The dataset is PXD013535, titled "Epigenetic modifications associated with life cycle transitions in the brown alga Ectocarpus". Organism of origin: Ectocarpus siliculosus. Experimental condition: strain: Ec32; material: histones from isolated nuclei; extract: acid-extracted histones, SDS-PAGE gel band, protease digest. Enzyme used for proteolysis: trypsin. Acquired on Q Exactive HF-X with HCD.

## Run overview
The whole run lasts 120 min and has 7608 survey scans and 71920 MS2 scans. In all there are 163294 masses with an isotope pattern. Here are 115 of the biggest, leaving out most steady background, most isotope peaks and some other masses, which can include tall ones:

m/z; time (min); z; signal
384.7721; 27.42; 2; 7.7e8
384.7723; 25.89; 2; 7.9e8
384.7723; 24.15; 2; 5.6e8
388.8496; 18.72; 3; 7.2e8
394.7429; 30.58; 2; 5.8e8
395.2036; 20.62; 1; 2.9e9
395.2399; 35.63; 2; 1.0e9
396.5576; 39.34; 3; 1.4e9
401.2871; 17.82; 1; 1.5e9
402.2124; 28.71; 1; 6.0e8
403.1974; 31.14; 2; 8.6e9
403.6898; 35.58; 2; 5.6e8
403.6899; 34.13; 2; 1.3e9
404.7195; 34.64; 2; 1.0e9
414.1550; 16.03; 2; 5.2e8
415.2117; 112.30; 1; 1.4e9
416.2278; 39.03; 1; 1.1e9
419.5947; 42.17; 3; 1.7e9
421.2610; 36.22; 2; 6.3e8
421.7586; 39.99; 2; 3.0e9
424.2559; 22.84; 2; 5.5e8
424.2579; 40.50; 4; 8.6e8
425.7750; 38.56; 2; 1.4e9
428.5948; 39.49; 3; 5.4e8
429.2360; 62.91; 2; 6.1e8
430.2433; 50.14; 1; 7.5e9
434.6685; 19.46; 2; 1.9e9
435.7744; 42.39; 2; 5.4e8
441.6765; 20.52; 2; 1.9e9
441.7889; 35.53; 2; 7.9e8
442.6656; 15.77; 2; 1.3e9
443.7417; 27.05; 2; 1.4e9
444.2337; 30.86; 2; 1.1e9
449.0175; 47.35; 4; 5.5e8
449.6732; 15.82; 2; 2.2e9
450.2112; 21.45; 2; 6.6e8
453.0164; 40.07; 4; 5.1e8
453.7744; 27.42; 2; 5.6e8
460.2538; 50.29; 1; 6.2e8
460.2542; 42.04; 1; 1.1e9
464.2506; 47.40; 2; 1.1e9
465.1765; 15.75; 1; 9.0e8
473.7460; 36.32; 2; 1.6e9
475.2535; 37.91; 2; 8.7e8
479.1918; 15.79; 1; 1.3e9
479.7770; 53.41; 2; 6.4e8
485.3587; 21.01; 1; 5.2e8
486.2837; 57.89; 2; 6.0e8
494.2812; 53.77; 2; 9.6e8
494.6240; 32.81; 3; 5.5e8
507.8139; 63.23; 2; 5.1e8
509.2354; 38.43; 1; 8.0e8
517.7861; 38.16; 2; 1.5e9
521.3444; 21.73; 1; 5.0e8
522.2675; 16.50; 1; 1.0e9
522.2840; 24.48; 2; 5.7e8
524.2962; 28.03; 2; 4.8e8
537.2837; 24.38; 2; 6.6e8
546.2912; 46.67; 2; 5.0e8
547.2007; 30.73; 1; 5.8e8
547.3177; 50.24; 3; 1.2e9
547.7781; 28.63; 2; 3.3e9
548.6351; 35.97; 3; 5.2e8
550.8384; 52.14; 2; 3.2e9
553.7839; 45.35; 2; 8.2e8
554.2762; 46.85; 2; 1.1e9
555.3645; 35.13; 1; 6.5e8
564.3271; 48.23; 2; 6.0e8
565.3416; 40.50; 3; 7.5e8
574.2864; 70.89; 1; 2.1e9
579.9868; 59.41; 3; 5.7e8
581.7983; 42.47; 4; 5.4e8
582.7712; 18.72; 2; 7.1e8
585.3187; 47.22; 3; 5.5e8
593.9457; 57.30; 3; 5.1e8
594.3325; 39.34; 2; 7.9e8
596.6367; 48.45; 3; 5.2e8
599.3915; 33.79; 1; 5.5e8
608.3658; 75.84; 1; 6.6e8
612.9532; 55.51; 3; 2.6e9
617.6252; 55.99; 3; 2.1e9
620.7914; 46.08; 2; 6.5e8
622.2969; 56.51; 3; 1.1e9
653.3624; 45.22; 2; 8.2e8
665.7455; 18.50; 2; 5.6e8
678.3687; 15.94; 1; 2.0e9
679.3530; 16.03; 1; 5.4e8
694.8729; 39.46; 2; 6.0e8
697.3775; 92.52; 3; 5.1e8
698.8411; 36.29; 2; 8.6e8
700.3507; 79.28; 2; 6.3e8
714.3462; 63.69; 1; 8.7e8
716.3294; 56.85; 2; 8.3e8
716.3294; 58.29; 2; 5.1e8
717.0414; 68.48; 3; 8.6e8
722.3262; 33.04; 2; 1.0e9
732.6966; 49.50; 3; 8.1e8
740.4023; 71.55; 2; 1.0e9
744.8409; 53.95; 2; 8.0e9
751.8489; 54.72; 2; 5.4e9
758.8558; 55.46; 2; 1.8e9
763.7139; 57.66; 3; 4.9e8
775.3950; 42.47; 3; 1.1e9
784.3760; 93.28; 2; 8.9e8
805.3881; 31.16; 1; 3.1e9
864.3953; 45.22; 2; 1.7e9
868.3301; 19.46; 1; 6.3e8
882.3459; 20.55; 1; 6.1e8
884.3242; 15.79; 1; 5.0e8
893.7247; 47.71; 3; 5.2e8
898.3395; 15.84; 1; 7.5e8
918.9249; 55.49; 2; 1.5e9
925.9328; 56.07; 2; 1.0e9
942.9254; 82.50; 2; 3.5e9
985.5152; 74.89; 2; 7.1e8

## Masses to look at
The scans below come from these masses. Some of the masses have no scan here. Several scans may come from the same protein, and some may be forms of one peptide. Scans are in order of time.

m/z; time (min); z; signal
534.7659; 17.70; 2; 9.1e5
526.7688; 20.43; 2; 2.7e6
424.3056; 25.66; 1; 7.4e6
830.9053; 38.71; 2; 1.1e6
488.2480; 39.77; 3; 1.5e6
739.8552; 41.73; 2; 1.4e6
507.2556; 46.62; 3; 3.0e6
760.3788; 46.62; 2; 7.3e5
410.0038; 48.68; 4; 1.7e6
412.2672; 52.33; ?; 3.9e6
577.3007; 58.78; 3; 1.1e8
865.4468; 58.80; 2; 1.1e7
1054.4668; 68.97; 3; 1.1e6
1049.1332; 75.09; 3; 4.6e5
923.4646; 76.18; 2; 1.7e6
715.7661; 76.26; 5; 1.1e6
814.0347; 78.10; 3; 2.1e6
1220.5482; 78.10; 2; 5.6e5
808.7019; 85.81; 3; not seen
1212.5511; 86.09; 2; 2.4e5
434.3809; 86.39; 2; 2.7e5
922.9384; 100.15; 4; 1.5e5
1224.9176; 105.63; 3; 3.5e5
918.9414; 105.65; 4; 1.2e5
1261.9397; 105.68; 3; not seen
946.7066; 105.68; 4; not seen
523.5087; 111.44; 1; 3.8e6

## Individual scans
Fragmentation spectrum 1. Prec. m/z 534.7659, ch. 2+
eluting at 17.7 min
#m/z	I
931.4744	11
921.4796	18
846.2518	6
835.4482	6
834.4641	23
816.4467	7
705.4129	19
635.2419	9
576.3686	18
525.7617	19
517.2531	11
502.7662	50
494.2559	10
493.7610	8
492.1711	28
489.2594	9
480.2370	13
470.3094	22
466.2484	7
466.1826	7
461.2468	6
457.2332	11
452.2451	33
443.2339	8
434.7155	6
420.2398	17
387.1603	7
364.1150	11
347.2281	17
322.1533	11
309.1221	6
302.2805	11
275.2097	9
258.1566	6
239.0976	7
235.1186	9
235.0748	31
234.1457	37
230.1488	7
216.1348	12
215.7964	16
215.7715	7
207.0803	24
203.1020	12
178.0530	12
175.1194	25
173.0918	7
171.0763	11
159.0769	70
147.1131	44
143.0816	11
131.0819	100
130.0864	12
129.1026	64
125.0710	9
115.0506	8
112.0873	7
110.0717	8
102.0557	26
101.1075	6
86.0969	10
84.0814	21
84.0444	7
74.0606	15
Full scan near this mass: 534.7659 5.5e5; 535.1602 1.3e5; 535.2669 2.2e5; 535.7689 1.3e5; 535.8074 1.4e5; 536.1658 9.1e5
Fragment assignments:
- 147.1131: y1
- 234.1457: y2
- 347.2281: y3
- 576.3686: y5
- 705.4129: y6
- 834.4641: y7
- 921.4796: y8
- 461.2468: y8++
- 235.0748: b2
- 364.1150: b3
- 129.1026: y1-H2O
- 130.0864: y1-NH3
- 216.1348: y2-H2O
- 816.4467: y7-H2O
- 452.2451: y8-H2O++
- 171.0763: b2-CH4SO
- 207.0803: a2
- 502.7662: precursor-CH4SO++
- 525.7617: precursor-H2O++
- 74.0606: immonium T
- 84.0444: immonium E-H2O
- 84.0814: immonium K-NH3
- 86.0969: immonium L/I
- 101.1075: immonium K
- 102.0557: immonium E
Putative IDs:
* M[Oxidation]SEETKLSK, 99%

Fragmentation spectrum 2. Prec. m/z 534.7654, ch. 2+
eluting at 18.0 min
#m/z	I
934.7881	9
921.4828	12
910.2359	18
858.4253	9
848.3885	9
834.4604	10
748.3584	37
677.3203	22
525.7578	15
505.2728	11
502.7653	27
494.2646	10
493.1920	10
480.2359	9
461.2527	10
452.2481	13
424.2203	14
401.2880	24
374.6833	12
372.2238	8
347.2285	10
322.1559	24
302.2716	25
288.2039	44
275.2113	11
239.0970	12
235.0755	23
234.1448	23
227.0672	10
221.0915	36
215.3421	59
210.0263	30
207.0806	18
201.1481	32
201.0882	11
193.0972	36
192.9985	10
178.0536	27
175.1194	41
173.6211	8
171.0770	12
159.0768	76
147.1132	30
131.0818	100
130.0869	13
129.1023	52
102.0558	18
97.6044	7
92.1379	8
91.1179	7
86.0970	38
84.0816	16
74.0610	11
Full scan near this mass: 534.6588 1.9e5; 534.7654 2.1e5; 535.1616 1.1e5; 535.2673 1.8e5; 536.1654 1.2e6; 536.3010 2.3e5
The same precursor as scan 1 and at about the same time. Shared peaks include scan 1's b2, y1, y2, y3, y7, y8 and y8++.
Fragment assignments:
- 147.1132: y1
- 234.1448: y2
- 347.2285: y3
- 834.4604: y7
- 921.4828: y8
- 461.2527: y8++
- 235.0755: b2
- 129.1023: y1-H2O
- 130.0869: y1-NH3
- 452.2481: y8-H2O++
- 171.0770: b2-CH4SO
- 858.4253: b8-CH4SO
- 207.0806: a2
- 502.7653: precursor-CH4SO++
- 525.7578: precursor-H2O++
- 74.0610: immonium T
- 84.0816: immonium K-NH3
- 86.0970: immonium L/I
- 102.0558: immonium E
Putative IDs:
* M[Oxidation]SEETKLSK, 99%

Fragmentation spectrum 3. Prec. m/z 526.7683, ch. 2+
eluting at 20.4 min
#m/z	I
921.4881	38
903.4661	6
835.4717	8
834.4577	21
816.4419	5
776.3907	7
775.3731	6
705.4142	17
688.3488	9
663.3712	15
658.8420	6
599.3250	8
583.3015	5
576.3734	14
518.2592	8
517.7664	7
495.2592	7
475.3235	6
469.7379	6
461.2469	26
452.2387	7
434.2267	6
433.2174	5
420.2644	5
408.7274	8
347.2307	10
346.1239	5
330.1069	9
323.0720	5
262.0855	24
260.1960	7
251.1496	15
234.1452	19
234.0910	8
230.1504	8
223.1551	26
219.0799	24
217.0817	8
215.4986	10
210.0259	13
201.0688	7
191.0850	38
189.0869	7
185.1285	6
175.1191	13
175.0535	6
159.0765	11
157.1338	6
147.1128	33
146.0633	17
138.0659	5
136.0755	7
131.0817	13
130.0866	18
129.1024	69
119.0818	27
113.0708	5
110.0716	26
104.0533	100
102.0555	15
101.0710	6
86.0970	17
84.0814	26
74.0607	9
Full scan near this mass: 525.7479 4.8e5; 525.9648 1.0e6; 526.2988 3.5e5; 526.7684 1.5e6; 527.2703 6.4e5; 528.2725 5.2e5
Relative to scan 2, the neutral mass is about 15.99 Da lighter. The peaks in common include that scan's y1, y2, y3, y7, y8 and y8++. Moved by the same mass: scan 2's b2 to 219.0799.
Fragment assignments:
- 147.1128: y1
- 234.1452: y2
- 347.2307: y3
- 475.3235: y4
- 576.3734: y5
- 705.4142: y6
- 834.4577: y7
- 921.4881: y8
- 461.2469: y8++
- 219.0799: b2
- 129.1024: y1-H2O
- 130.0866: y1-NH3
- 816.4419: y7-H2O
- 408.7274: y7-H2O++
- 452.2387: y8-H2O++
- 201.0688: b2-H2O
- 191.0850: a2
- 517.7664: precursor-H2O++
- 518.2592: precursor-NH3++
- 189.0869: internal SE-CO
- 217.0817: internal SE
- 230.1504: internal TK
- 346.1239: internal SEE
- 74.0607: immonium T
- 84.0814: immonium K-NH3
- 86.0970: immonium L/I
- 102.0555: immonium E
- 104.0533: immonium M
Putative IDs:
* MSEETKLSK, 99%

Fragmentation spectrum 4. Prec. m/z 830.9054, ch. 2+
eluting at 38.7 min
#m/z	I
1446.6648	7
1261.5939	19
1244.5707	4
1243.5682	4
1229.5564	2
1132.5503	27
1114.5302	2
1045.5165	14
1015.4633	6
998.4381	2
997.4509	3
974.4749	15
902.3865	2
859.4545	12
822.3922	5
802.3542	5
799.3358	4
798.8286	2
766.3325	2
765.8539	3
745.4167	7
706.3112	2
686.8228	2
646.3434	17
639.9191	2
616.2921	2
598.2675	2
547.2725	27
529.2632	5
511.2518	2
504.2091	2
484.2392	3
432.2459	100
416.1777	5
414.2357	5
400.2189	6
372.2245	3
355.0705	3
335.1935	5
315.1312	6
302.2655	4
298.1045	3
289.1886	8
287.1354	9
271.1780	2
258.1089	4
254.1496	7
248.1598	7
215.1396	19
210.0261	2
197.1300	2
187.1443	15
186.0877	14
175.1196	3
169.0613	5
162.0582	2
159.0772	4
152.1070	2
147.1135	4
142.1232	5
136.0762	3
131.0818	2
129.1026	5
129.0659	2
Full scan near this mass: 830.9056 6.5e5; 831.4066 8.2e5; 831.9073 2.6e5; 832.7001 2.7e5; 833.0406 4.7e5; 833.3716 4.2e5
Fragment assignments:
- 147.1135: y1
- 248.1598: y2
- 335.1935: y3
- 432.2459: y4
- 547.2725: y5
- 646.3434: y6
- 745.4167: y7
- 859.4545: y8
- 974.4749: y9
- 1045.5165: y10
- 1132.5503: y11
- 1261.5939: y12
- 1446.6648: y14
- 215.1396: b2
- 400.2189: b4
- 529.2632: b5
- 616.2921: b6
- 802.3542: b8
- 1015.4633: b10
- 1114.5302: b11
- 1229.5564: b12
- 129.1026: y1-H2O
- 414.2357: y4-H2O
- 1243.5682: y12-H2O
- 1244.5707: y12-NH3
- 686.8228: y13-NH3++
- 765.8539: y15-NH3++
- 197.1300: b2-H2O
- 254.1496: b3-H2O
- 511.2518: b5-H2O
- 997.4509: b10-H2O
- 998.4381: b10-NH3
- 187.1443: a2
- 372.2245: a4
- 822.3922: precursor-NH3++
- 131.0818: internal TG-CO
- 159.0772: internal TG
- 186.0877: internal GQ
- 258.1089: internal QE
- 287.1354: internal TGQ
- 315.1312: internal GQE
- 416.1777: internal TGQE
Putative IDs:
* LTGQESADNVVDPSTK, 99%

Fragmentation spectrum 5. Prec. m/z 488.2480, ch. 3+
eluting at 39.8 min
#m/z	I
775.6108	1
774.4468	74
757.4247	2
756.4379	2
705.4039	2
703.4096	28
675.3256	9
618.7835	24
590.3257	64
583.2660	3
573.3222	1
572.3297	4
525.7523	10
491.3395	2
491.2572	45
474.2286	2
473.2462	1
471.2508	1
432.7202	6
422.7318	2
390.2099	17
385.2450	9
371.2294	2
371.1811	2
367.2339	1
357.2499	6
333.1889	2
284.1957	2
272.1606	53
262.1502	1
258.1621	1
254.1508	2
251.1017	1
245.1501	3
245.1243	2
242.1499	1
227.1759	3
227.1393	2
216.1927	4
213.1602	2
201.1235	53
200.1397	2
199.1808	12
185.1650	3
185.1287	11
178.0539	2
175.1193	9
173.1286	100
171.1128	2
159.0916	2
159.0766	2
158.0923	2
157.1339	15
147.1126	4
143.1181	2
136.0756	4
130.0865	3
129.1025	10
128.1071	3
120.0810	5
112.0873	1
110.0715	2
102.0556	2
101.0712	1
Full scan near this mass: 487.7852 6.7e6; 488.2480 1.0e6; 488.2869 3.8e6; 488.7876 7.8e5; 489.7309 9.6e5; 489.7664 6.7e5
Fragment assignments:
- 175.1193: y1
- 432.7202: y6++
- 525.7523: y8++
- 583.2660: y9++
- 618.7835: y10++
- 675.3256: y11++
- 227.1759: b2
- 158.0923: y1-NH3
- 199.1808: a2
- 101.0712: immonium Q
- 102.0556: immonium E
- 112.0873: immonium R-NH3
- 120.0810: immonium F
Putative IDs:
* LLADADQERFER, 90%

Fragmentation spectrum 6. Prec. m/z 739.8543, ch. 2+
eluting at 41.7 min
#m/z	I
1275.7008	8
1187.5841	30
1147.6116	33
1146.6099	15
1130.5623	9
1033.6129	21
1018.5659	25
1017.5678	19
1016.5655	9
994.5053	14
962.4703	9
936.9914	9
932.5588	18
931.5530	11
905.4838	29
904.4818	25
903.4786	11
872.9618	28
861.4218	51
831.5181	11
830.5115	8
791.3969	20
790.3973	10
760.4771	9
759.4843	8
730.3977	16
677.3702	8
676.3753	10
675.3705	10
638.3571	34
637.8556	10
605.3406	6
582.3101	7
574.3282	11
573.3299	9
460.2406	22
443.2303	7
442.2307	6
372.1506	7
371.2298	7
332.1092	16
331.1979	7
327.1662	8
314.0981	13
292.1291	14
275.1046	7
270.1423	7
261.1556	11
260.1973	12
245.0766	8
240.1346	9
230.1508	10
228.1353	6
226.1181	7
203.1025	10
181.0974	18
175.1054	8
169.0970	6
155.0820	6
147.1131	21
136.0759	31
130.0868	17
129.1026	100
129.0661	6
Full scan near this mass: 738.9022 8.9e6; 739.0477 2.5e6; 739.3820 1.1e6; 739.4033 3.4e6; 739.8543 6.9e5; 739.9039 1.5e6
Fragment assignments:
- 861.4218: y7
- 962.4703: y8
- 1130.5623: y10
- 1187.5841: y11
- 292.1291: b2
- 275.1046: b2-NH3
- 136.0759: immonium Y
Putative IDs:
* YQGPATPSSTWQR, 90%
Probably mixed in: TTKEIIDASQELK, charge 2, m/z 738.40; its peaks: y1 147.1131, b2 203.1025, y2 260.1973, b3 331.1979, b4 460.2406, y6 675.3705, y7 790.3973, y8 903.4786, y9 1016.5655

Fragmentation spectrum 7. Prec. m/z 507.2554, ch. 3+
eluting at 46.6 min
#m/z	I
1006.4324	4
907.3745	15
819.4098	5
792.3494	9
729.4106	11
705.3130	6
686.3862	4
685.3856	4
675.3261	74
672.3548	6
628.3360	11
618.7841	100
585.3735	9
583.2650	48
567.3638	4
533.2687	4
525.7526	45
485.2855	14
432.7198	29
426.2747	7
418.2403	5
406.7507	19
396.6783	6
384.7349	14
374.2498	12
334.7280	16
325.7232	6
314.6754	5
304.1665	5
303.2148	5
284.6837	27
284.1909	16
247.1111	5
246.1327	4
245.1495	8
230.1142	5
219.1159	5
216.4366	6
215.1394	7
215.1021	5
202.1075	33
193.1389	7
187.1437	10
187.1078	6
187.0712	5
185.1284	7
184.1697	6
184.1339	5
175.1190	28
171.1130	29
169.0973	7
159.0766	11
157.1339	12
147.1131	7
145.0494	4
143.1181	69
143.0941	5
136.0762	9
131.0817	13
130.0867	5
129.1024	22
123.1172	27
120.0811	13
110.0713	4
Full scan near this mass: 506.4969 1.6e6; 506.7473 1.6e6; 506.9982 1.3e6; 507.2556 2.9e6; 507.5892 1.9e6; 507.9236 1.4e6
Against scan 5, the neutral mass is about 57.02 Da heavier. Recurring here: that scan's y1, y6++, y8++, y9++, y10++ and y11++.
Fragment assignments:
- 175.1190: y1
- 432.7198: y6++
- 525.7526: y8++
- 583.2650: y9++
- 618.7841: y10++
- 675.3261: y11++
- 171.1130: b2
- 143.1181: a2
- 157.1339: internal LA-CO
- 159.0766: internal AD-CO
- 185.1284: internal LA
- 187.0712: internal AD
- 120.0811: immonium F
Putative IDs:
* GLLADADQERFER, 99%

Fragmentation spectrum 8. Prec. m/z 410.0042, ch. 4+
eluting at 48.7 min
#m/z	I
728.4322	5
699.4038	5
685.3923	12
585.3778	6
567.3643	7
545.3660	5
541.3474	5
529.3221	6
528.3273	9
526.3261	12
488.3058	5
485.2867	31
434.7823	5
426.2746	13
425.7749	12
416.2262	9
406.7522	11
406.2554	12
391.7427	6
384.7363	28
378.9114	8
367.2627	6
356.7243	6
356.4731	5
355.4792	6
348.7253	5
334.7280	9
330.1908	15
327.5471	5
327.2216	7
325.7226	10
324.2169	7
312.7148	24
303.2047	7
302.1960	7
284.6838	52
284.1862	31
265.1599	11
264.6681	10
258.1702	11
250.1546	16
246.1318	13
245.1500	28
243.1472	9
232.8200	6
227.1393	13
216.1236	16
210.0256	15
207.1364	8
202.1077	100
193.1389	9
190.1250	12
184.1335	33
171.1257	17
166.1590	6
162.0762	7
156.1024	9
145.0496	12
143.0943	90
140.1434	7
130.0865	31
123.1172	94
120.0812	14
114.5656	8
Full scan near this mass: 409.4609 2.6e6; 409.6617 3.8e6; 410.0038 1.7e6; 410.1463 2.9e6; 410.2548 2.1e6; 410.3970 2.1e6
Fragment assignments: nothing assigned
Putative IDs: no confident match

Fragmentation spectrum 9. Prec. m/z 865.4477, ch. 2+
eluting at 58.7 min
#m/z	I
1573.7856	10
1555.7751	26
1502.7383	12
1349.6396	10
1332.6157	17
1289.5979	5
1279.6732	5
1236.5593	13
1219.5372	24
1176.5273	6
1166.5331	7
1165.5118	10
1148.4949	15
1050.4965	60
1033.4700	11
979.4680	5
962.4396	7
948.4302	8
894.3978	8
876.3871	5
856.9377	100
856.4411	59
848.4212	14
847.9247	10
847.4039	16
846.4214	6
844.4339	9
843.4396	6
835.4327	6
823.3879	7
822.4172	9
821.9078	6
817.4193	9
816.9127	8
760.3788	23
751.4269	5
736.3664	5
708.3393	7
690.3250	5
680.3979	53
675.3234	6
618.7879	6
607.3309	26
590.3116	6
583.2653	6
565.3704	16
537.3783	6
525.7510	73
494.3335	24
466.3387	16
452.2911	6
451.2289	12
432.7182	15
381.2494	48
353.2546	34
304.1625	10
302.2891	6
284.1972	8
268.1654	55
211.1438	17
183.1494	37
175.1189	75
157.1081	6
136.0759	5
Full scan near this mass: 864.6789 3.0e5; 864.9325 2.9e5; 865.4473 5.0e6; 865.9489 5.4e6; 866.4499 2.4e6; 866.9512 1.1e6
Against scan 7, this peptide measures about 210.14 Da heavier. The peaks in common include scan 7's y1, y8++, y9++, y10++ and y11++. Moved by the same mass: that scan's b2 to 381.2494 (b4 here).
Fragment assignments:
- 175.1189: y1
- 304.1625: y2
- 451.2289: y3
- 607.3309: y4
- 736.3664: y5
- 1050.4965: y8
- 525.7510: y8++
- 1165.5118: y9
- 583.2653: y9++
- 1236.5593: y10
- 618.7879: y10++
- 1349.6396: y11
- 675.3234: y11++
- 760.3788: y13++
- 816.9127: y14++
- 211.1438: b2
- 268.1654: b3
- 381.2494: b4
- 494.3335: b5
- 565.3704: b6
- 680.3979: b7
- 1279.6732: b12
- 1555.7751: b14
- 157.1081: y1-H2O
- 846.4214: y6-H2O
- 847.4039: y6-NH3
- 962.4396: y7-NH3
- 1033.4700: y8-NH3
- 1148.4949: y9-NH3
- 1219.5372: y10-NH3
- 1332.6157: y11-NH3
- 183.1494: a2
- 353.2546: a4
- 466.3387: a5
- 537.3783: a6
- 856.4411: precursor-H2O++
- 856.9377: precursor-NH3++
- 284.1972: internal LGL
- 817.4193: y14++ iso1
Putative IDs:
* PLGLLADADQERFER, 99%

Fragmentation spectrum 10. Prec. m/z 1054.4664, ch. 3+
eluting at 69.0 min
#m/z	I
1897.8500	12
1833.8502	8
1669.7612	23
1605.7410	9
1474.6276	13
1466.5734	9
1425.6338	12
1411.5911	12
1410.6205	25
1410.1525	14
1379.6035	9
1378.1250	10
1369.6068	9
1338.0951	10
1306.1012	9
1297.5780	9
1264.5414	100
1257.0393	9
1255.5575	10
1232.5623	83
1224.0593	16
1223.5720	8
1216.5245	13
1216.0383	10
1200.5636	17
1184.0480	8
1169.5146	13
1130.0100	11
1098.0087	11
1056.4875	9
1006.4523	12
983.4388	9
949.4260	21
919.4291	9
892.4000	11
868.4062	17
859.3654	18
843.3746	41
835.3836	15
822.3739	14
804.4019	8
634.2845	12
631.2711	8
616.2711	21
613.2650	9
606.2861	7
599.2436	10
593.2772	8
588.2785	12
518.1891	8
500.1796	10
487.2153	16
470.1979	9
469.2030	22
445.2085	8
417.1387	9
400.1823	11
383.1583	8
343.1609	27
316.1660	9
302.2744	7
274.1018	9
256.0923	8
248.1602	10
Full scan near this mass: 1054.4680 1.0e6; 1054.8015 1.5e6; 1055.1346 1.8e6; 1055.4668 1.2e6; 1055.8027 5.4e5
Fragment assignments:
- 248.1602: y2
- 593.2772: y5
- 868.4062: y7
- 983.4388: y8
- 1169.5146: y9
- 1297.5780: y10
- 1425.6338: y12
- 1669.7612: y14
- 835.3836: y14++
- 892.4000: y15++
- 1897.8500: y17
- 949.4260: y17++
- 1056.4875: y19++
- 1130.0100: y20++
- 1216.0383: y22++
- 1338.0951: y24++
- 1474.6276: y27++
- 343.1609: b3
- 400.1823: b4
- 487.2153: b5
- 634.2845: b6
- 1264.5414: b12
- 1833.8502: y17-CH4SO
- 1098.0087: y20-CH4SO++
- 1255.5575: y23-H2O++
- 1306.1012: y24-CH4SO++
- 383.1583: b4-NH3
- 469.2030: b5-H2O
- 616.2711: b6-H2O
- 606.2861: a6
- 256.0923: internal EGS-H2O
- 274.1018: internal EGS
- 518.1891: internal PGDM[Oxidation]T
Putative IDs:
* NVEGSFPGDM[Oxidation]TIGGNPFGAQWDKM[Oxidation]SEETK, 99%

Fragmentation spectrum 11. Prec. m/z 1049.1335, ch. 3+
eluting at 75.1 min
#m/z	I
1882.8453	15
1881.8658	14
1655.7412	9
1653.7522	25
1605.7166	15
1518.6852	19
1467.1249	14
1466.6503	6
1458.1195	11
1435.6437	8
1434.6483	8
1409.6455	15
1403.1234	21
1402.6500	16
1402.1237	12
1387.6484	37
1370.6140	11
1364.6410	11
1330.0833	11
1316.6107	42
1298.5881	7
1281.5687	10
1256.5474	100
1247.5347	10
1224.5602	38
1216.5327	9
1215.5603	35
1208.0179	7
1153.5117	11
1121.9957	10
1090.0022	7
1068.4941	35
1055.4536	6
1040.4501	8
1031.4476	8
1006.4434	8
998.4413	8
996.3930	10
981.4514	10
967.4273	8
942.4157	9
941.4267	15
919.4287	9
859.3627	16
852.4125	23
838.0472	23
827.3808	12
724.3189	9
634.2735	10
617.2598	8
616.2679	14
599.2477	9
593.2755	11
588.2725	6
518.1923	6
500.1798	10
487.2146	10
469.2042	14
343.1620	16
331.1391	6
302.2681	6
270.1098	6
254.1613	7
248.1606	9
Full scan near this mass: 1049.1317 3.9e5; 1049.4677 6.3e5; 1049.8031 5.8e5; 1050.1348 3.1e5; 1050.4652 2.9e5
Relative to scan 10, the neutral mass is about 16.00 Da lighter. The peaks in common include scan 10's b3, b5, b6, y2 and y5. Shifted by that mass: scan 10's y7 to 852.4125, y8 to 967.4273, y9 to 1153.5117, y10 to 1281.5687, y12 to 1409.6455.
Fragment assignments:
- 248.1606: y2
- 593.2755: y5
- 724.3189: y6
- 852.4125: y7
- 967.4273: y8
- 1153.5117: y9
- 1281.5687: y10
- 1409.6455: y12
- 1653.7522: y14
- 827.3808: y14++
- 1881.8658: y17
- 941.4267: y17++
- 1121.9957: y20++
- 1208.0179: y22++
- 1256.5474: y23++
- 1330.0833: y24++
- 1402.1237: y26++
- 1466.6503: y27++
- 343.1620: b3
- 487.2146: b5
- 634.2735: b6
- 1090.0022: y20-CH4SO++
- 1224.5602: y23-CH4SO++
- 1434.6483: y27-CH4SO++
- 1458.1195: y27-NH3++
- 469.2042: b5-H2O
- 616.2679: b6-H2O
- 617.2598: b6-NH3
- 1247.5347: b12-NH3
- 270.1098: internal PGD
- 518.1923: internal PGDM[Oxidation]T
Putative IDs:
* NVEGSFPGDM[Oxidation]TIGGNPFGAQWDKMSEETK, 99%
Probably mixed in: MTFNSMATFSENSAYELR, charge 2, m/z 1049.97; its peaks: y9 1068.4941, y10 1215.5603, y11 1316.6107, y12 1387.6484, y13 1518.6852, y14 1605.7166

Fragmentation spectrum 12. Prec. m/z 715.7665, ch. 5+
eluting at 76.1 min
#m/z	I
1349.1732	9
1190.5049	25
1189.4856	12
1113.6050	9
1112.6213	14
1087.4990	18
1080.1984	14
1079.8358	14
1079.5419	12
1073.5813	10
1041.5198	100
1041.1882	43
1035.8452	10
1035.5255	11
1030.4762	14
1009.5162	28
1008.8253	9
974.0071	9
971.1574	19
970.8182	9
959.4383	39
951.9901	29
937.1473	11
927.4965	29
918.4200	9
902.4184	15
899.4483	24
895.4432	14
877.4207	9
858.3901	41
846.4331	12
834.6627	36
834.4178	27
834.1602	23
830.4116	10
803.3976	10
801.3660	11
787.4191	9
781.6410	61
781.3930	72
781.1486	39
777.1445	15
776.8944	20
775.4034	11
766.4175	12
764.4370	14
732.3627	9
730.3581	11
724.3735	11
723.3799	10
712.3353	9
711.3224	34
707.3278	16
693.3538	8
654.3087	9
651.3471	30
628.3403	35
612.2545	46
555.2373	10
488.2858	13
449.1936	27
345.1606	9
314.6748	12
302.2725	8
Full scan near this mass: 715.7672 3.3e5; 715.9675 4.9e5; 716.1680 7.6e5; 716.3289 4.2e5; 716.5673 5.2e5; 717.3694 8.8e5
Fragment assignments: nothing assigned
Putative IDs: no confident match

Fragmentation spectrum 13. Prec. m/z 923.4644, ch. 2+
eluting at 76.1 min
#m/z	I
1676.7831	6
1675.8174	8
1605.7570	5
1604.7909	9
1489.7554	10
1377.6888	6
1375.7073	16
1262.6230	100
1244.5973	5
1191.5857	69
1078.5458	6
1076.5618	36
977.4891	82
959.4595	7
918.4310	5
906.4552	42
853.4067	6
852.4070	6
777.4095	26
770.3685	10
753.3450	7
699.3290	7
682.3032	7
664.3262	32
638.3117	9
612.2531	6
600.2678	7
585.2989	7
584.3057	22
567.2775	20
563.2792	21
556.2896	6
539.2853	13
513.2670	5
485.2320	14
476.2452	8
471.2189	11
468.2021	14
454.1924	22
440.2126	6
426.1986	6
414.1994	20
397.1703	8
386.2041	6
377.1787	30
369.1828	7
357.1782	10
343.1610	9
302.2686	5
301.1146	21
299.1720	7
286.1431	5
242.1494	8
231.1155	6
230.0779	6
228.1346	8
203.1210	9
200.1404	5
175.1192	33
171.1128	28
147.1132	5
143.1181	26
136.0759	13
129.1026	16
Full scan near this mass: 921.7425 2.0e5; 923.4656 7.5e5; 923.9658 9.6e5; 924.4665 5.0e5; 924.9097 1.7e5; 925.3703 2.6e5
Fragment assignments:
- 175.1192: y1
- 1076.5618: y8
- 1191.5857: y9
- 1262.6230: y10
- 1604.7909: y13
- 1675.8174: y14
- 171.1128: b2
- 242.1494: b3
- 584.3057: b6
- 770.3685: b8
- 1244.5973: y10-H2O
- 567.2775: b6-NH3
- 753.3450: b8-NH3
- 377.1787: b8-NH3++
- 699.3290: b13-NH3++
- 143.1181: a2
Putative IDs:
* VAAEGRADAC[Carbamidomethyl]WRARTR, 60%

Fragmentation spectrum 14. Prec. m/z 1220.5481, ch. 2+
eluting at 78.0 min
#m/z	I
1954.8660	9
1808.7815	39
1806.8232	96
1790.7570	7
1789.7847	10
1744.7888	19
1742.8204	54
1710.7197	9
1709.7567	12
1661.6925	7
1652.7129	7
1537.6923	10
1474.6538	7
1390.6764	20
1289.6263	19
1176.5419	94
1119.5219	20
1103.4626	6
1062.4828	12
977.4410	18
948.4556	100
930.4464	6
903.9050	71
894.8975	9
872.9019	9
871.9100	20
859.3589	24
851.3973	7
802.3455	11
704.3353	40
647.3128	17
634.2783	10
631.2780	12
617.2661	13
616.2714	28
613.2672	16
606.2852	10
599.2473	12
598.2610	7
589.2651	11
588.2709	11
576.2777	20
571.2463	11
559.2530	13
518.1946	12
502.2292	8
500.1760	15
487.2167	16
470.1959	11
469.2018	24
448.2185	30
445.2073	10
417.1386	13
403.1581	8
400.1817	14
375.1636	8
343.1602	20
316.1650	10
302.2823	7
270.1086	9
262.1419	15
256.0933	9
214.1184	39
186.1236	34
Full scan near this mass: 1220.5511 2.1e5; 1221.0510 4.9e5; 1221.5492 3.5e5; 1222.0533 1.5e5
Against scan 11, this peptide measures about 705.30 Da lighter. Recurring here: scan 11's b3, b5 and b6. Moved by the same mass, divided by the ion's charge: scan 11's y9 to 448.2185 (y3 here), y10 to 576.2777 (y4 here), y12 to 704.3353 (y6 here), y14 to 948.4556 (y8 here), y23++ to 903.9050 (y17++ here).
Fragment assignments:
- 262.1419: y2
- 448.2185: y3
- 576.2777: y4
- 647.3128: y5
- 704.3353: y6
- 851.3973: y7
- 948.4556: y8
- 1119.5219: y10
- 1176.5419: y11
- 1289.6263: y12
- 1390.6764: y13
- 1537.6923: y14
- 1709.7567: y16
- 1806.8232: y17
- 903.9050: y17++
- 977.4410: y18++
- 214.1184: b2
- 343.1602: b3
- 400.1817: b4
- 487.2167: b5
- 634.2783: b6
- 559.2530: y4-NH3
- 930.4464: y8-H2O
- 1742.8204: y17-CH4SO
- 1789.7847: y17-NH3
- 871.9100: y17-CH4SO++
- 894.8975: y17-H2O++
- 469.2018: b5-H2O
- 616.2714: b6-H2O
- 186.1236: a2
- 606.2852: a6
- 270.1086: internal PGD
- 518.1946: internal PGDM[Oxidation]T
- 631.2780: internal PGDM[Oxidation]TI
Putative IDs:
* NVEGSFPGDM[Oxidation]TIGGNPFGAQWDK, 99%

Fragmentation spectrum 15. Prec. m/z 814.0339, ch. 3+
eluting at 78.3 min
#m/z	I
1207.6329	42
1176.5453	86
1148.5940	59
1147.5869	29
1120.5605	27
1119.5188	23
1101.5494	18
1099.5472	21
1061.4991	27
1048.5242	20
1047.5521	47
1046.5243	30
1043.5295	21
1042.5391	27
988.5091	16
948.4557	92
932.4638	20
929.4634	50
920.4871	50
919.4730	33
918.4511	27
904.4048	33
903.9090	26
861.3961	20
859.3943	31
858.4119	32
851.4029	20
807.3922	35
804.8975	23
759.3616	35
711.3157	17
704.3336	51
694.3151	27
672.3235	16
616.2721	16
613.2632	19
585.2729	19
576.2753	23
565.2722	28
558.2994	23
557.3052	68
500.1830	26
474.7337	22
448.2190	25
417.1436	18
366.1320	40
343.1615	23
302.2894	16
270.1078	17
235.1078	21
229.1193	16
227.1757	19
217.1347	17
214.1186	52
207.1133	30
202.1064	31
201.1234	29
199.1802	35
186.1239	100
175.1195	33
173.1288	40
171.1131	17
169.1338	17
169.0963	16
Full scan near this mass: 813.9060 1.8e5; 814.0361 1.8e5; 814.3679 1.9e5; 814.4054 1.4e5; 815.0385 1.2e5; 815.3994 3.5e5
The same neutral mass as scan 14, in a different charge state and at about the same time. Recurring here: scan 14's y3, y4, y6, y7, y8, y10, y11 and y17++.
Fragment assignments:
- 448.2190: y3
- 576.2753: y4
- 704.3336: y6
- 851.4029: y7
- 948.4557: y8
- 474.7337: y8++
- 1119.5188: y10
- 1176.5453: y11
- 903.9090: y17++
- 214.1186: b2
- 343.1615: b3
- 616.2721: b6-H2O
- 186.1239: a2
- 270.1078: internal PGD
- 417.1436: internal PGDM[Oxidation]
- 904.4048: y17++ iso1
Putative IDs:
* NVEGSFPGDM[Oxidation]TIGGNPFGAQWDK, 90%

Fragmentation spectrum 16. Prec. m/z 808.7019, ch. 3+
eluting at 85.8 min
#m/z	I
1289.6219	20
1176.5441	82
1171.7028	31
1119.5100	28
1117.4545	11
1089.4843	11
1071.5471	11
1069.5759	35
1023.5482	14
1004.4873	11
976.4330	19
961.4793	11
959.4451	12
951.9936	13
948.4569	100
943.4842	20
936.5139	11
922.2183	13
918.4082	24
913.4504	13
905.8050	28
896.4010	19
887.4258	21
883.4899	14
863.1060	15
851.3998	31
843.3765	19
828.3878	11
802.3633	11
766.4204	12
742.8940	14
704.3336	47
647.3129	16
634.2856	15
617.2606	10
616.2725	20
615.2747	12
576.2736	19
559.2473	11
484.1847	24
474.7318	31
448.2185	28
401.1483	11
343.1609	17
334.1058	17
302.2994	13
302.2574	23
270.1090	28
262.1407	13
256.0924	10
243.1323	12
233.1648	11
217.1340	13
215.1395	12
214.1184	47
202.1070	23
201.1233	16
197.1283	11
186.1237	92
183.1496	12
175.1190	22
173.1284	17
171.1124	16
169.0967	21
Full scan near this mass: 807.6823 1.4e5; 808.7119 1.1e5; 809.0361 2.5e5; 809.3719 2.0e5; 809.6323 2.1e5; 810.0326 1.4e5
Relative to scan 15, the neutral mass is about 16.00 Da lighter. Recurring here: that scan's y3, y4, y6, y7, y8, y8++, y10 and y11.
Fragment assignments:
- 262.1407: y2
- 448.2185: y3
- 576.2736: y4
- 647.3129: y5
- 704.3336: y6
- 851.3998: y7
- 948.4569: y8
- 474.7318: y8++
- 1119.5100: y10
- 1176.5441: y11
- 1289.6219: y12
- 214.1184: b2
- 343.1609: b3
- 634.2856: b6
- 559.2473: y4-NH3
- 616.2725: b6-H2O
- 617.2606: b6-NH3
- 1117.4545: b11-H2O
- 186.1237: a2
- 171.1124: internal IG
- 197.1283: internal TI-H2O
- 215.1395: internal TI
- 270.1090: internal PGD
- 401.1483: internal PGDM
Putative IDs:
* NVEGSFPGDMTIGGNPFGAQWDK, 99%

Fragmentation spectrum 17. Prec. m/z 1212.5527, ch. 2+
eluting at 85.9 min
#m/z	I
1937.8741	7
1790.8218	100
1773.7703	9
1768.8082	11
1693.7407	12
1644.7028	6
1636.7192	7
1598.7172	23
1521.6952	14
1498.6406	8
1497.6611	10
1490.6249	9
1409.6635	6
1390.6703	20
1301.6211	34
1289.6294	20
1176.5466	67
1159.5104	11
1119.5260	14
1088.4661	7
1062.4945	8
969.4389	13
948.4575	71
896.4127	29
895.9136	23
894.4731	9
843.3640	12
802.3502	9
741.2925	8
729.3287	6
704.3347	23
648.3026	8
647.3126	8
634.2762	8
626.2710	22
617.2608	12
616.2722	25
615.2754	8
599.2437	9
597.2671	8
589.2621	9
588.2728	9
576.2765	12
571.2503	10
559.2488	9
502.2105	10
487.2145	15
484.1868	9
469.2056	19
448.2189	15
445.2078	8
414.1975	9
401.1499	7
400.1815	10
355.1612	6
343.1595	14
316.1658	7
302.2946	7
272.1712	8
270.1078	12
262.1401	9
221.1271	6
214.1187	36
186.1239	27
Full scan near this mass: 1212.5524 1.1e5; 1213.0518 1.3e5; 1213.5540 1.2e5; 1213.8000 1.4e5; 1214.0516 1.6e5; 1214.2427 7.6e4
The same neutral mass as scan 16, at another charge and at about the same time. The peaks in common include that scan's y3, y4, y5, y6, y8, y10, y11 and y12.
Fragment assignments:
- 262.1401: y2
- 448.2189: y3
- 576.2765: y4
- 647.3126: y5
- 704.3347: y6
- 948.4575: y8
- 1062.4945: y9
- 1119.5260: y10
- 1176.5466: y11
- 1289.6294: y12
- 1390.6703: y13
- 1521.6952: y14
- 1636.7192: y15
- 1693.7407: y16
- 1790.8218: y17
- 895.9136: y17++
- 1937.8741: y18
- 969.4389: y18++
- 214.1187: b2
- 343.1595: b3
- 400.1815: b4
- 487.2145: b5
- 634.2762: b6
- 559.2488: y4-NH3
- 1159.5104: y11-NH3
- 1773.7703: y17-NH3
- 469.2056: b5-H2O
- 616.2722: b6-H2O
- 617.2608: b6-NH3
- 186.1239: a2
- 270.1078: internal PGD
- 401.1499: internal PGDM
- 615.2754: internal PGDMTI
- 896.4127: y17++ iso1
Putative IDs:
* NVEGSFPGDMTIGGNPFGAQWDK, 99%

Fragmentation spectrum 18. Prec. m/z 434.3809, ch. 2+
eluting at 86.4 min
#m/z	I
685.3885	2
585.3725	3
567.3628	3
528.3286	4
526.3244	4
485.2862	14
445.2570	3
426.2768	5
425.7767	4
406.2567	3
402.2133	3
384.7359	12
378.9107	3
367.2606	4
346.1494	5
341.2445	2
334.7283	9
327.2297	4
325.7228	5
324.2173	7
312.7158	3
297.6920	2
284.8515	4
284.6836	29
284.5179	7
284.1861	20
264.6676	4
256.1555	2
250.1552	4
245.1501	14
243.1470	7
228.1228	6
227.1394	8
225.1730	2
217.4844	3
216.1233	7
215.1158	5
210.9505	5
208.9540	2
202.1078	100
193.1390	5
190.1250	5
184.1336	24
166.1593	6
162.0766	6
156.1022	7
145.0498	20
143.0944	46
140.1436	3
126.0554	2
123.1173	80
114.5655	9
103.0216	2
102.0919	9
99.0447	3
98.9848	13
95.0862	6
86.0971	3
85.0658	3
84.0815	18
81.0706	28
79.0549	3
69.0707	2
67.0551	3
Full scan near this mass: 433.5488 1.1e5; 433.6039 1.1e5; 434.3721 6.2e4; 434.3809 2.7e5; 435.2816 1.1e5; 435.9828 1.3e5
Fragment assignments: nothing assigned
Putative IDs: unassigned

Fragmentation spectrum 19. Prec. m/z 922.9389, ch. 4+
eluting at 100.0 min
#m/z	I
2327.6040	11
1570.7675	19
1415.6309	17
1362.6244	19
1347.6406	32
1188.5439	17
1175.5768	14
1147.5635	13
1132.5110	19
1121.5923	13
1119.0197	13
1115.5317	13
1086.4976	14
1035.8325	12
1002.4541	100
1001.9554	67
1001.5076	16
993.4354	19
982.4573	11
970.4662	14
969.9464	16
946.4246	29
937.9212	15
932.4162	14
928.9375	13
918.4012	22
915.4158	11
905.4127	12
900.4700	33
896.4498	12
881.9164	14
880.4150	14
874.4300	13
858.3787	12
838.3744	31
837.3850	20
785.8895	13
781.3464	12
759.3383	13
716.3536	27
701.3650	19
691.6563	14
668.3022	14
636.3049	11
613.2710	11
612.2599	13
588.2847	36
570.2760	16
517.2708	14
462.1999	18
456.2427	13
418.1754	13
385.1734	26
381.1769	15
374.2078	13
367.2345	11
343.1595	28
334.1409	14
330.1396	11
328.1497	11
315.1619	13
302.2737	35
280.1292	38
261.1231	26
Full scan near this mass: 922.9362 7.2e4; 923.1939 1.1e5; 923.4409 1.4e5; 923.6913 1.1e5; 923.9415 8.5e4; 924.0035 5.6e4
Fragment assignments:
- 280.1292: y2
- 381.1769: y3
- 759.3383: y7
- 1086.4976: y10
- 418.1754: b4
- 588.2847: b6
- 701.3650: b7
- 837.3850: b15++
- 937.9212: b17++
- 1001.9554: b18++
- 1188.5439: b21++
- 613.2710: y5-H2O
- 570.2760: b6-H2O
- 918.4012: b9-NH3
- 928.9375: b17-H2O++
- 993.4354: b18-NH3++
- 330.1396: internal SNQ
- 343.1595: internal IND
- 374.2078: internal PYI
- 456.2427: internal IIND
- 1002.4541: b18++ iso1
Putative IDs:
* AAQM[Oxidation]GILAM[Dioxidation]MVHEELSNQPYIINDLVGASYTFN, 25%
* AAQM[Oxidation]GILAMM[Dioxidation]VHEELSNQPYIINDLVGASYTFN, 15%
The peaks do not settle the modification site.

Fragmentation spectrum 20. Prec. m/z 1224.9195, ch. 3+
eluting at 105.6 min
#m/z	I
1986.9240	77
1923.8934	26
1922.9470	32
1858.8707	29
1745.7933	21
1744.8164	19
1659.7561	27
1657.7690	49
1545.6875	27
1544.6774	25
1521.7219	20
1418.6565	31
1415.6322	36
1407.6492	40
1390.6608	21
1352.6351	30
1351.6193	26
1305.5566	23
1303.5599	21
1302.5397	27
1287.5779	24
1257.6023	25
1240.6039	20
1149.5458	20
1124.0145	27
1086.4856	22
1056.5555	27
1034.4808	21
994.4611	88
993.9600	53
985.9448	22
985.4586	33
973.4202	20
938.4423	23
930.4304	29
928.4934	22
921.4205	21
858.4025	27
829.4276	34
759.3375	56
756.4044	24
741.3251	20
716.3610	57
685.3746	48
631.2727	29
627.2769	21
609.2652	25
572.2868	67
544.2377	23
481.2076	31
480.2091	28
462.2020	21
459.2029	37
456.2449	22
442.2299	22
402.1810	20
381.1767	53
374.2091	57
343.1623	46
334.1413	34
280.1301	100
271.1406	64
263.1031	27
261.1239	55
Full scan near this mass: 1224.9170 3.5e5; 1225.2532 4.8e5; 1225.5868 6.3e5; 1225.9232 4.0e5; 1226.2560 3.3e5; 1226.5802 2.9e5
Fragment assignments:
- 280.1301: y2
- 381.1767: y3
- 544.2377: y4
- 631.2727: y5
- 759.3375: y7
- 858.4025: y8
- 271.1406: b3
- 402.1810: b4
- 459.2029: b5
- 572.2868: b6
- 685.3746: b7
- 756.4044: b8
- 1149.5458: b11
- 1415.6322: b13
- 1544.6774: b14
- 1657.7690: b15
- 1744.8164: b16
- 1858.8707: b17
- 1986.9240: b18
- 993.9600: b18++
- 1124.0145: b20++
- 1351.6193: b24++
- 1521.7219: b28++
- 263.1031: y2-NH3
- 741.3251: y7-H2O
- 921.4205: b17-NH3++
- 985.4586: b18-NH3++
- 261.1239: internal PY
- 343.1623: internal IND
- 374.2091: internal PYI
- 442.2299: internal NDLV
- 456.2449: internal IIND
- 716.3610: internal PYIIND
- 994.4611: b18++ iso1
- 1545.6875: b14 iso1
Putative IDs:
* AAQMGILAM[Oxidation]M[Oxidation]VHEELSNQPYIINDLVGASYTFN, 99%

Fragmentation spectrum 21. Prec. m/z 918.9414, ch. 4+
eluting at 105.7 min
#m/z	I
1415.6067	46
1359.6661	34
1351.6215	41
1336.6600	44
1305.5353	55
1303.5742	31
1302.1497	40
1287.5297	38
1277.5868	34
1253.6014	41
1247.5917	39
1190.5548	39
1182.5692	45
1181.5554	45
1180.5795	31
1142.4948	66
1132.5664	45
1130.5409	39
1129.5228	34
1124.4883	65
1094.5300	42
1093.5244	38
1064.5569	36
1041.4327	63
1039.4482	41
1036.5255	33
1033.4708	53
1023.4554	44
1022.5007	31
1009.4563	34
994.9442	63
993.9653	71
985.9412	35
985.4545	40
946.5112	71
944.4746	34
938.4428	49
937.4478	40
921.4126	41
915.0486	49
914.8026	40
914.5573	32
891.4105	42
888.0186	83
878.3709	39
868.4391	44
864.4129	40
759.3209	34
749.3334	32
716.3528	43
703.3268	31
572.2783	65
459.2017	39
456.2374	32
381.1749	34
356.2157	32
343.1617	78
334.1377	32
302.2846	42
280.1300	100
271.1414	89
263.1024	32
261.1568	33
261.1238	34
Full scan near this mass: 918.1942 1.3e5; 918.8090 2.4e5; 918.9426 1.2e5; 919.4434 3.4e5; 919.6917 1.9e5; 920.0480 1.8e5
The same neutral mass as scan 20, at another charge and at about the same time. Recurring here: scan 20's b3, b5, b6, b18++, b24++, y2, y3 and y7.
Fragment assignments:
- 280.1300: y2
- 381.1749: y3
- 759.3209: y7
- 271.1414: b3
- 459.2017: b5
- 572.2783: b6
- 993.9653: b18++
- 1180.5795: b21++
- 1351.6215: b24++
- 263.1024: y2-NH3
- 1253.6014: y22-H2O++
- 1033.4708: b10-NH3
- 921.4126: b17-NH3++
- 985.4545: b18-NH3++
- 343.1617: internal IND
Putative IDs:
* AAQMGILAM[Oxidation]M[Oxidation]VHEELSNQPYIINDLVGASYTFN, 90%

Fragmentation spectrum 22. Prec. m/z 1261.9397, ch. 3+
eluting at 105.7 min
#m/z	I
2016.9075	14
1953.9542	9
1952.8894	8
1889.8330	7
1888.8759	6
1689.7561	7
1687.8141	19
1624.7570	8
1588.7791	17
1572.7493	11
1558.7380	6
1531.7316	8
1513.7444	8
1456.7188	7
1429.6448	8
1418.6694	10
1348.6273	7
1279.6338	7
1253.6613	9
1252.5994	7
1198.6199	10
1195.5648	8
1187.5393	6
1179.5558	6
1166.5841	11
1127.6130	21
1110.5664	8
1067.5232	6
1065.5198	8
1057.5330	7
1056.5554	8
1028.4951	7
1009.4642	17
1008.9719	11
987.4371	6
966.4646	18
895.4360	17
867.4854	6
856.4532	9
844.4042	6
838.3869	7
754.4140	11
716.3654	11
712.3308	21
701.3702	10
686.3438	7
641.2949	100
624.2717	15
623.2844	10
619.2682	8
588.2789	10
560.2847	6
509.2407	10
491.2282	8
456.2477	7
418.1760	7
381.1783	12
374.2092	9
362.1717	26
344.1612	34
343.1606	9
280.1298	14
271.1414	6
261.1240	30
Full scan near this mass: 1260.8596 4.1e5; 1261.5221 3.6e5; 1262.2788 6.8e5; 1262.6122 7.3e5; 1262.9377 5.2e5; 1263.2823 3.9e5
Fragment assignments:
- 280.1298: y2
- 381.1783: y3
- 641.2949: y5
- 712.3308: y6
- 271.1414: b3
- 418.1760: b4
- 588.2789: b6
- 701.3702: b7
- 1179.5558: b11
- 1687.8141: b15
- 844.4042: b15++
- 1888.8759: b17
- 2016.9075: b18
- 1008.9719: b18++
- 1195.5648: b21++
- 623.2844: y5-H2O
- 624.2717: y5-NH3
- 560.2847: a6
- 343.1606: internal IND
- 344.1612: internal PYT-H2O
- 362.1717: internal PYT
- 374.2092: internal PYI
- 456.2477: internal IIND
- 509.2407: internal IHEE
- 716.3654: internal PYIIND
Putative IDs:
* AAQM[Oxidation]GILAM[Dioxidation]MIHEEISNQPYIINDLLNAPYTFN, 20%
* AAQM[Oxidation]GILAMM[Dioxidation]IHEEISNQPYIINDLLNAPYTFN, 20%
The peaks do not settle the modification site.

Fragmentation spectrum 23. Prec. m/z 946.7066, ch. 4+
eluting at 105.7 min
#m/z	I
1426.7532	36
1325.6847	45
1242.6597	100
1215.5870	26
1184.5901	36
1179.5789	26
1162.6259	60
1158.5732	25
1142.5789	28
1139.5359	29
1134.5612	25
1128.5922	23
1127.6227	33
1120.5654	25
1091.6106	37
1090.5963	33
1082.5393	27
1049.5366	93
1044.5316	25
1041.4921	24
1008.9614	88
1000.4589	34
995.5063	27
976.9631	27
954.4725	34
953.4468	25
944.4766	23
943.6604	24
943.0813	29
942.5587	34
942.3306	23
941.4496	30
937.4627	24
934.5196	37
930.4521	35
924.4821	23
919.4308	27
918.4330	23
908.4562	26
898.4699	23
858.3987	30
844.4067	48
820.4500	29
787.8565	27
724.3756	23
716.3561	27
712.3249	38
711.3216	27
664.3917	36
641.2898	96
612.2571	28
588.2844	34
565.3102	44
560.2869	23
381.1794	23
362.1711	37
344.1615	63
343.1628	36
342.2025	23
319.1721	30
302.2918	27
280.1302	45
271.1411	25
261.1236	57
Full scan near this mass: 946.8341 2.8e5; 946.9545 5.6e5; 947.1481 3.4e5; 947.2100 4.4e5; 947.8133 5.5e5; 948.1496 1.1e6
Fragment assignments:
- 280.1302: y2
- 381.1794: y3
- 641.2898: y5
- 712.3249: y6
- 271.1411: b3
- 588.2844: b6
- 1179.5789: b11
- 787.8565: b14++
- 844.4067: b15++
- 1008.9614: b18++
- 1000.4589: b18-NH3++
- 560.2869: a6
- 342.2025: internal DLL
- 343.1628: internal IND
- 344.1615: internal PYT-H2O
- 362.1711: internal PYT
Putative IDs:
* AAQM[Oxidation]GILAM[Dioxidation]MIHEEISNQPYIINDLLNAPYTFN, 15%
* AAQM[Oxidation]GILAMM[Dioxidation]IHEEISNQPYIINDLLNAPYTFN, 15%
* AAQMGILAM[Dioxidation]M[Oxidation]IHEEISNQPYIINDLLNAPYTFN, 5%
The peaks do not settle the modification site.

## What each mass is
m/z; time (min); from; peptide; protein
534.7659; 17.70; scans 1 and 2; M[Oxidation]SEETKLSK; a variant or close relative of LHCP48
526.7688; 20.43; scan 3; MSEETKLSK; a variant or close relative of LHCP48
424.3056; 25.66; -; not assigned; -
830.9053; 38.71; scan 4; LTGQESADNVVDPSTK; U2 small nuclear ribonucleoprotein auxiliary factor large subunit (D7FHF9)
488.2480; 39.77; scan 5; LLADADQERFER; a variant or close relative of LHCP48
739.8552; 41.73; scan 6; YQGPATPSSTWQR; U2 small nuclear ribonucleoprotein auxiliary factor large subunit (D7FHF9)
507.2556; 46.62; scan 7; GLLADADQERFER; a variant or close relative of LHCP48
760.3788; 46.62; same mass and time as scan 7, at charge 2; GLLADADQERFER; a variant or close relative of LHCP48
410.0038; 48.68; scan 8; not assigned; -
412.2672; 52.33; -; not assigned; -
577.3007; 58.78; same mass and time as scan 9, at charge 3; PLGLLADADQERFER; a variant or close relative of LHCP48
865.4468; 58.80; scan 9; PLGLLADADQERFER; a variant or close relative of LHCP48
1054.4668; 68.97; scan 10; NVEGSFPGDM[Oxidation]TIGGNPFGAQWDKM[Oxidation]SEETK; a variant or close relative of LHCP48
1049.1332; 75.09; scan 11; NVEGSFPGDM[Oxidation]TIGGNPFGAQWDKMSEETK; a variant or close relative of LHCP48
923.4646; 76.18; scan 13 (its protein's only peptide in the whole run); VAAEGRADAC[Carbamidomethyl]WRARTR (uncertain); Hypothetical leucine rich repeat and MORN domain-containing protein (D7FQA7), if the peptide is right (rests on one peptide)
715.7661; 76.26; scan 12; not assigned; -
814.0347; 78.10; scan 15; NVEGSFPGDM[Oxidation]TIGGNPFGAQWDK; a variant or close relative of LHCP48
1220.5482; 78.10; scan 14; NVEGSFPGDM[Oxidation]TIGGNPFGAQWDK; a variant or close relative of LHCP48
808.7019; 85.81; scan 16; NVEGSFPGDMTIGGNPFGAQWDK; a variant or close relative of LHCP48
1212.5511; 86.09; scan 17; NVEGSFPGDMTIGGNPFGAQWDK; a variant or close relative of LHCP48
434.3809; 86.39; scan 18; not assigned; -
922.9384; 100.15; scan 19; AAQM[Oxidation]GILAM[Dioxidation]MVHEELSNQPYIINDLVGASYTFN (only a guess); a variant or close relative of LHCP48, if the peptide is right
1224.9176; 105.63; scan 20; AAQMGILAM[Oxidation]M[Oxidation]VHEELSNQPYIINDLVGASYTFN; a variant or close relative of LHCP48
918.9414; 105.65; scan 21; AAQMGILAM[Oxidation]M[Oxidation]VHEELSNQPYIINDLVGASYTFN; a variant or close relative of LHCP48
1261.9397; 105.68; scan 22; AAQM[Oxidation]GILAM[Dioxidation]MIHEEISNQPYIINDLLNAPYTFN (only a guess); a variant or close relative of LHCP48, if the peptide is right
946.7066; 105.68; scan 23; AAQM[Oxidation]GILAM[Dioxidation]MIHEEISNQPYIINDLLNAPYTFN (only a guess); a variant or close relative of LHCP48, if the peptide is right
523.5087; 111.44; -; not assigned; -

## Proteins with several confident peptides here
- Scans 1, 2, 3, 5, 7, 9, 10, 11, 14, 15, 16, 17, 20 and 21: 7 peptides of Light harvesting complex protein (LHCP48, D8LNK6) or of its close relatives. Scans 19, 22 and 23 may belong here too.
- Scans 4 and 6: 2 peptides of U2 small nuclear ribonucleoprotein auxiliary factor large subunit (Esi_0108_0016, D7FHF9). These scans cover residues 10-38 of its 301 residues.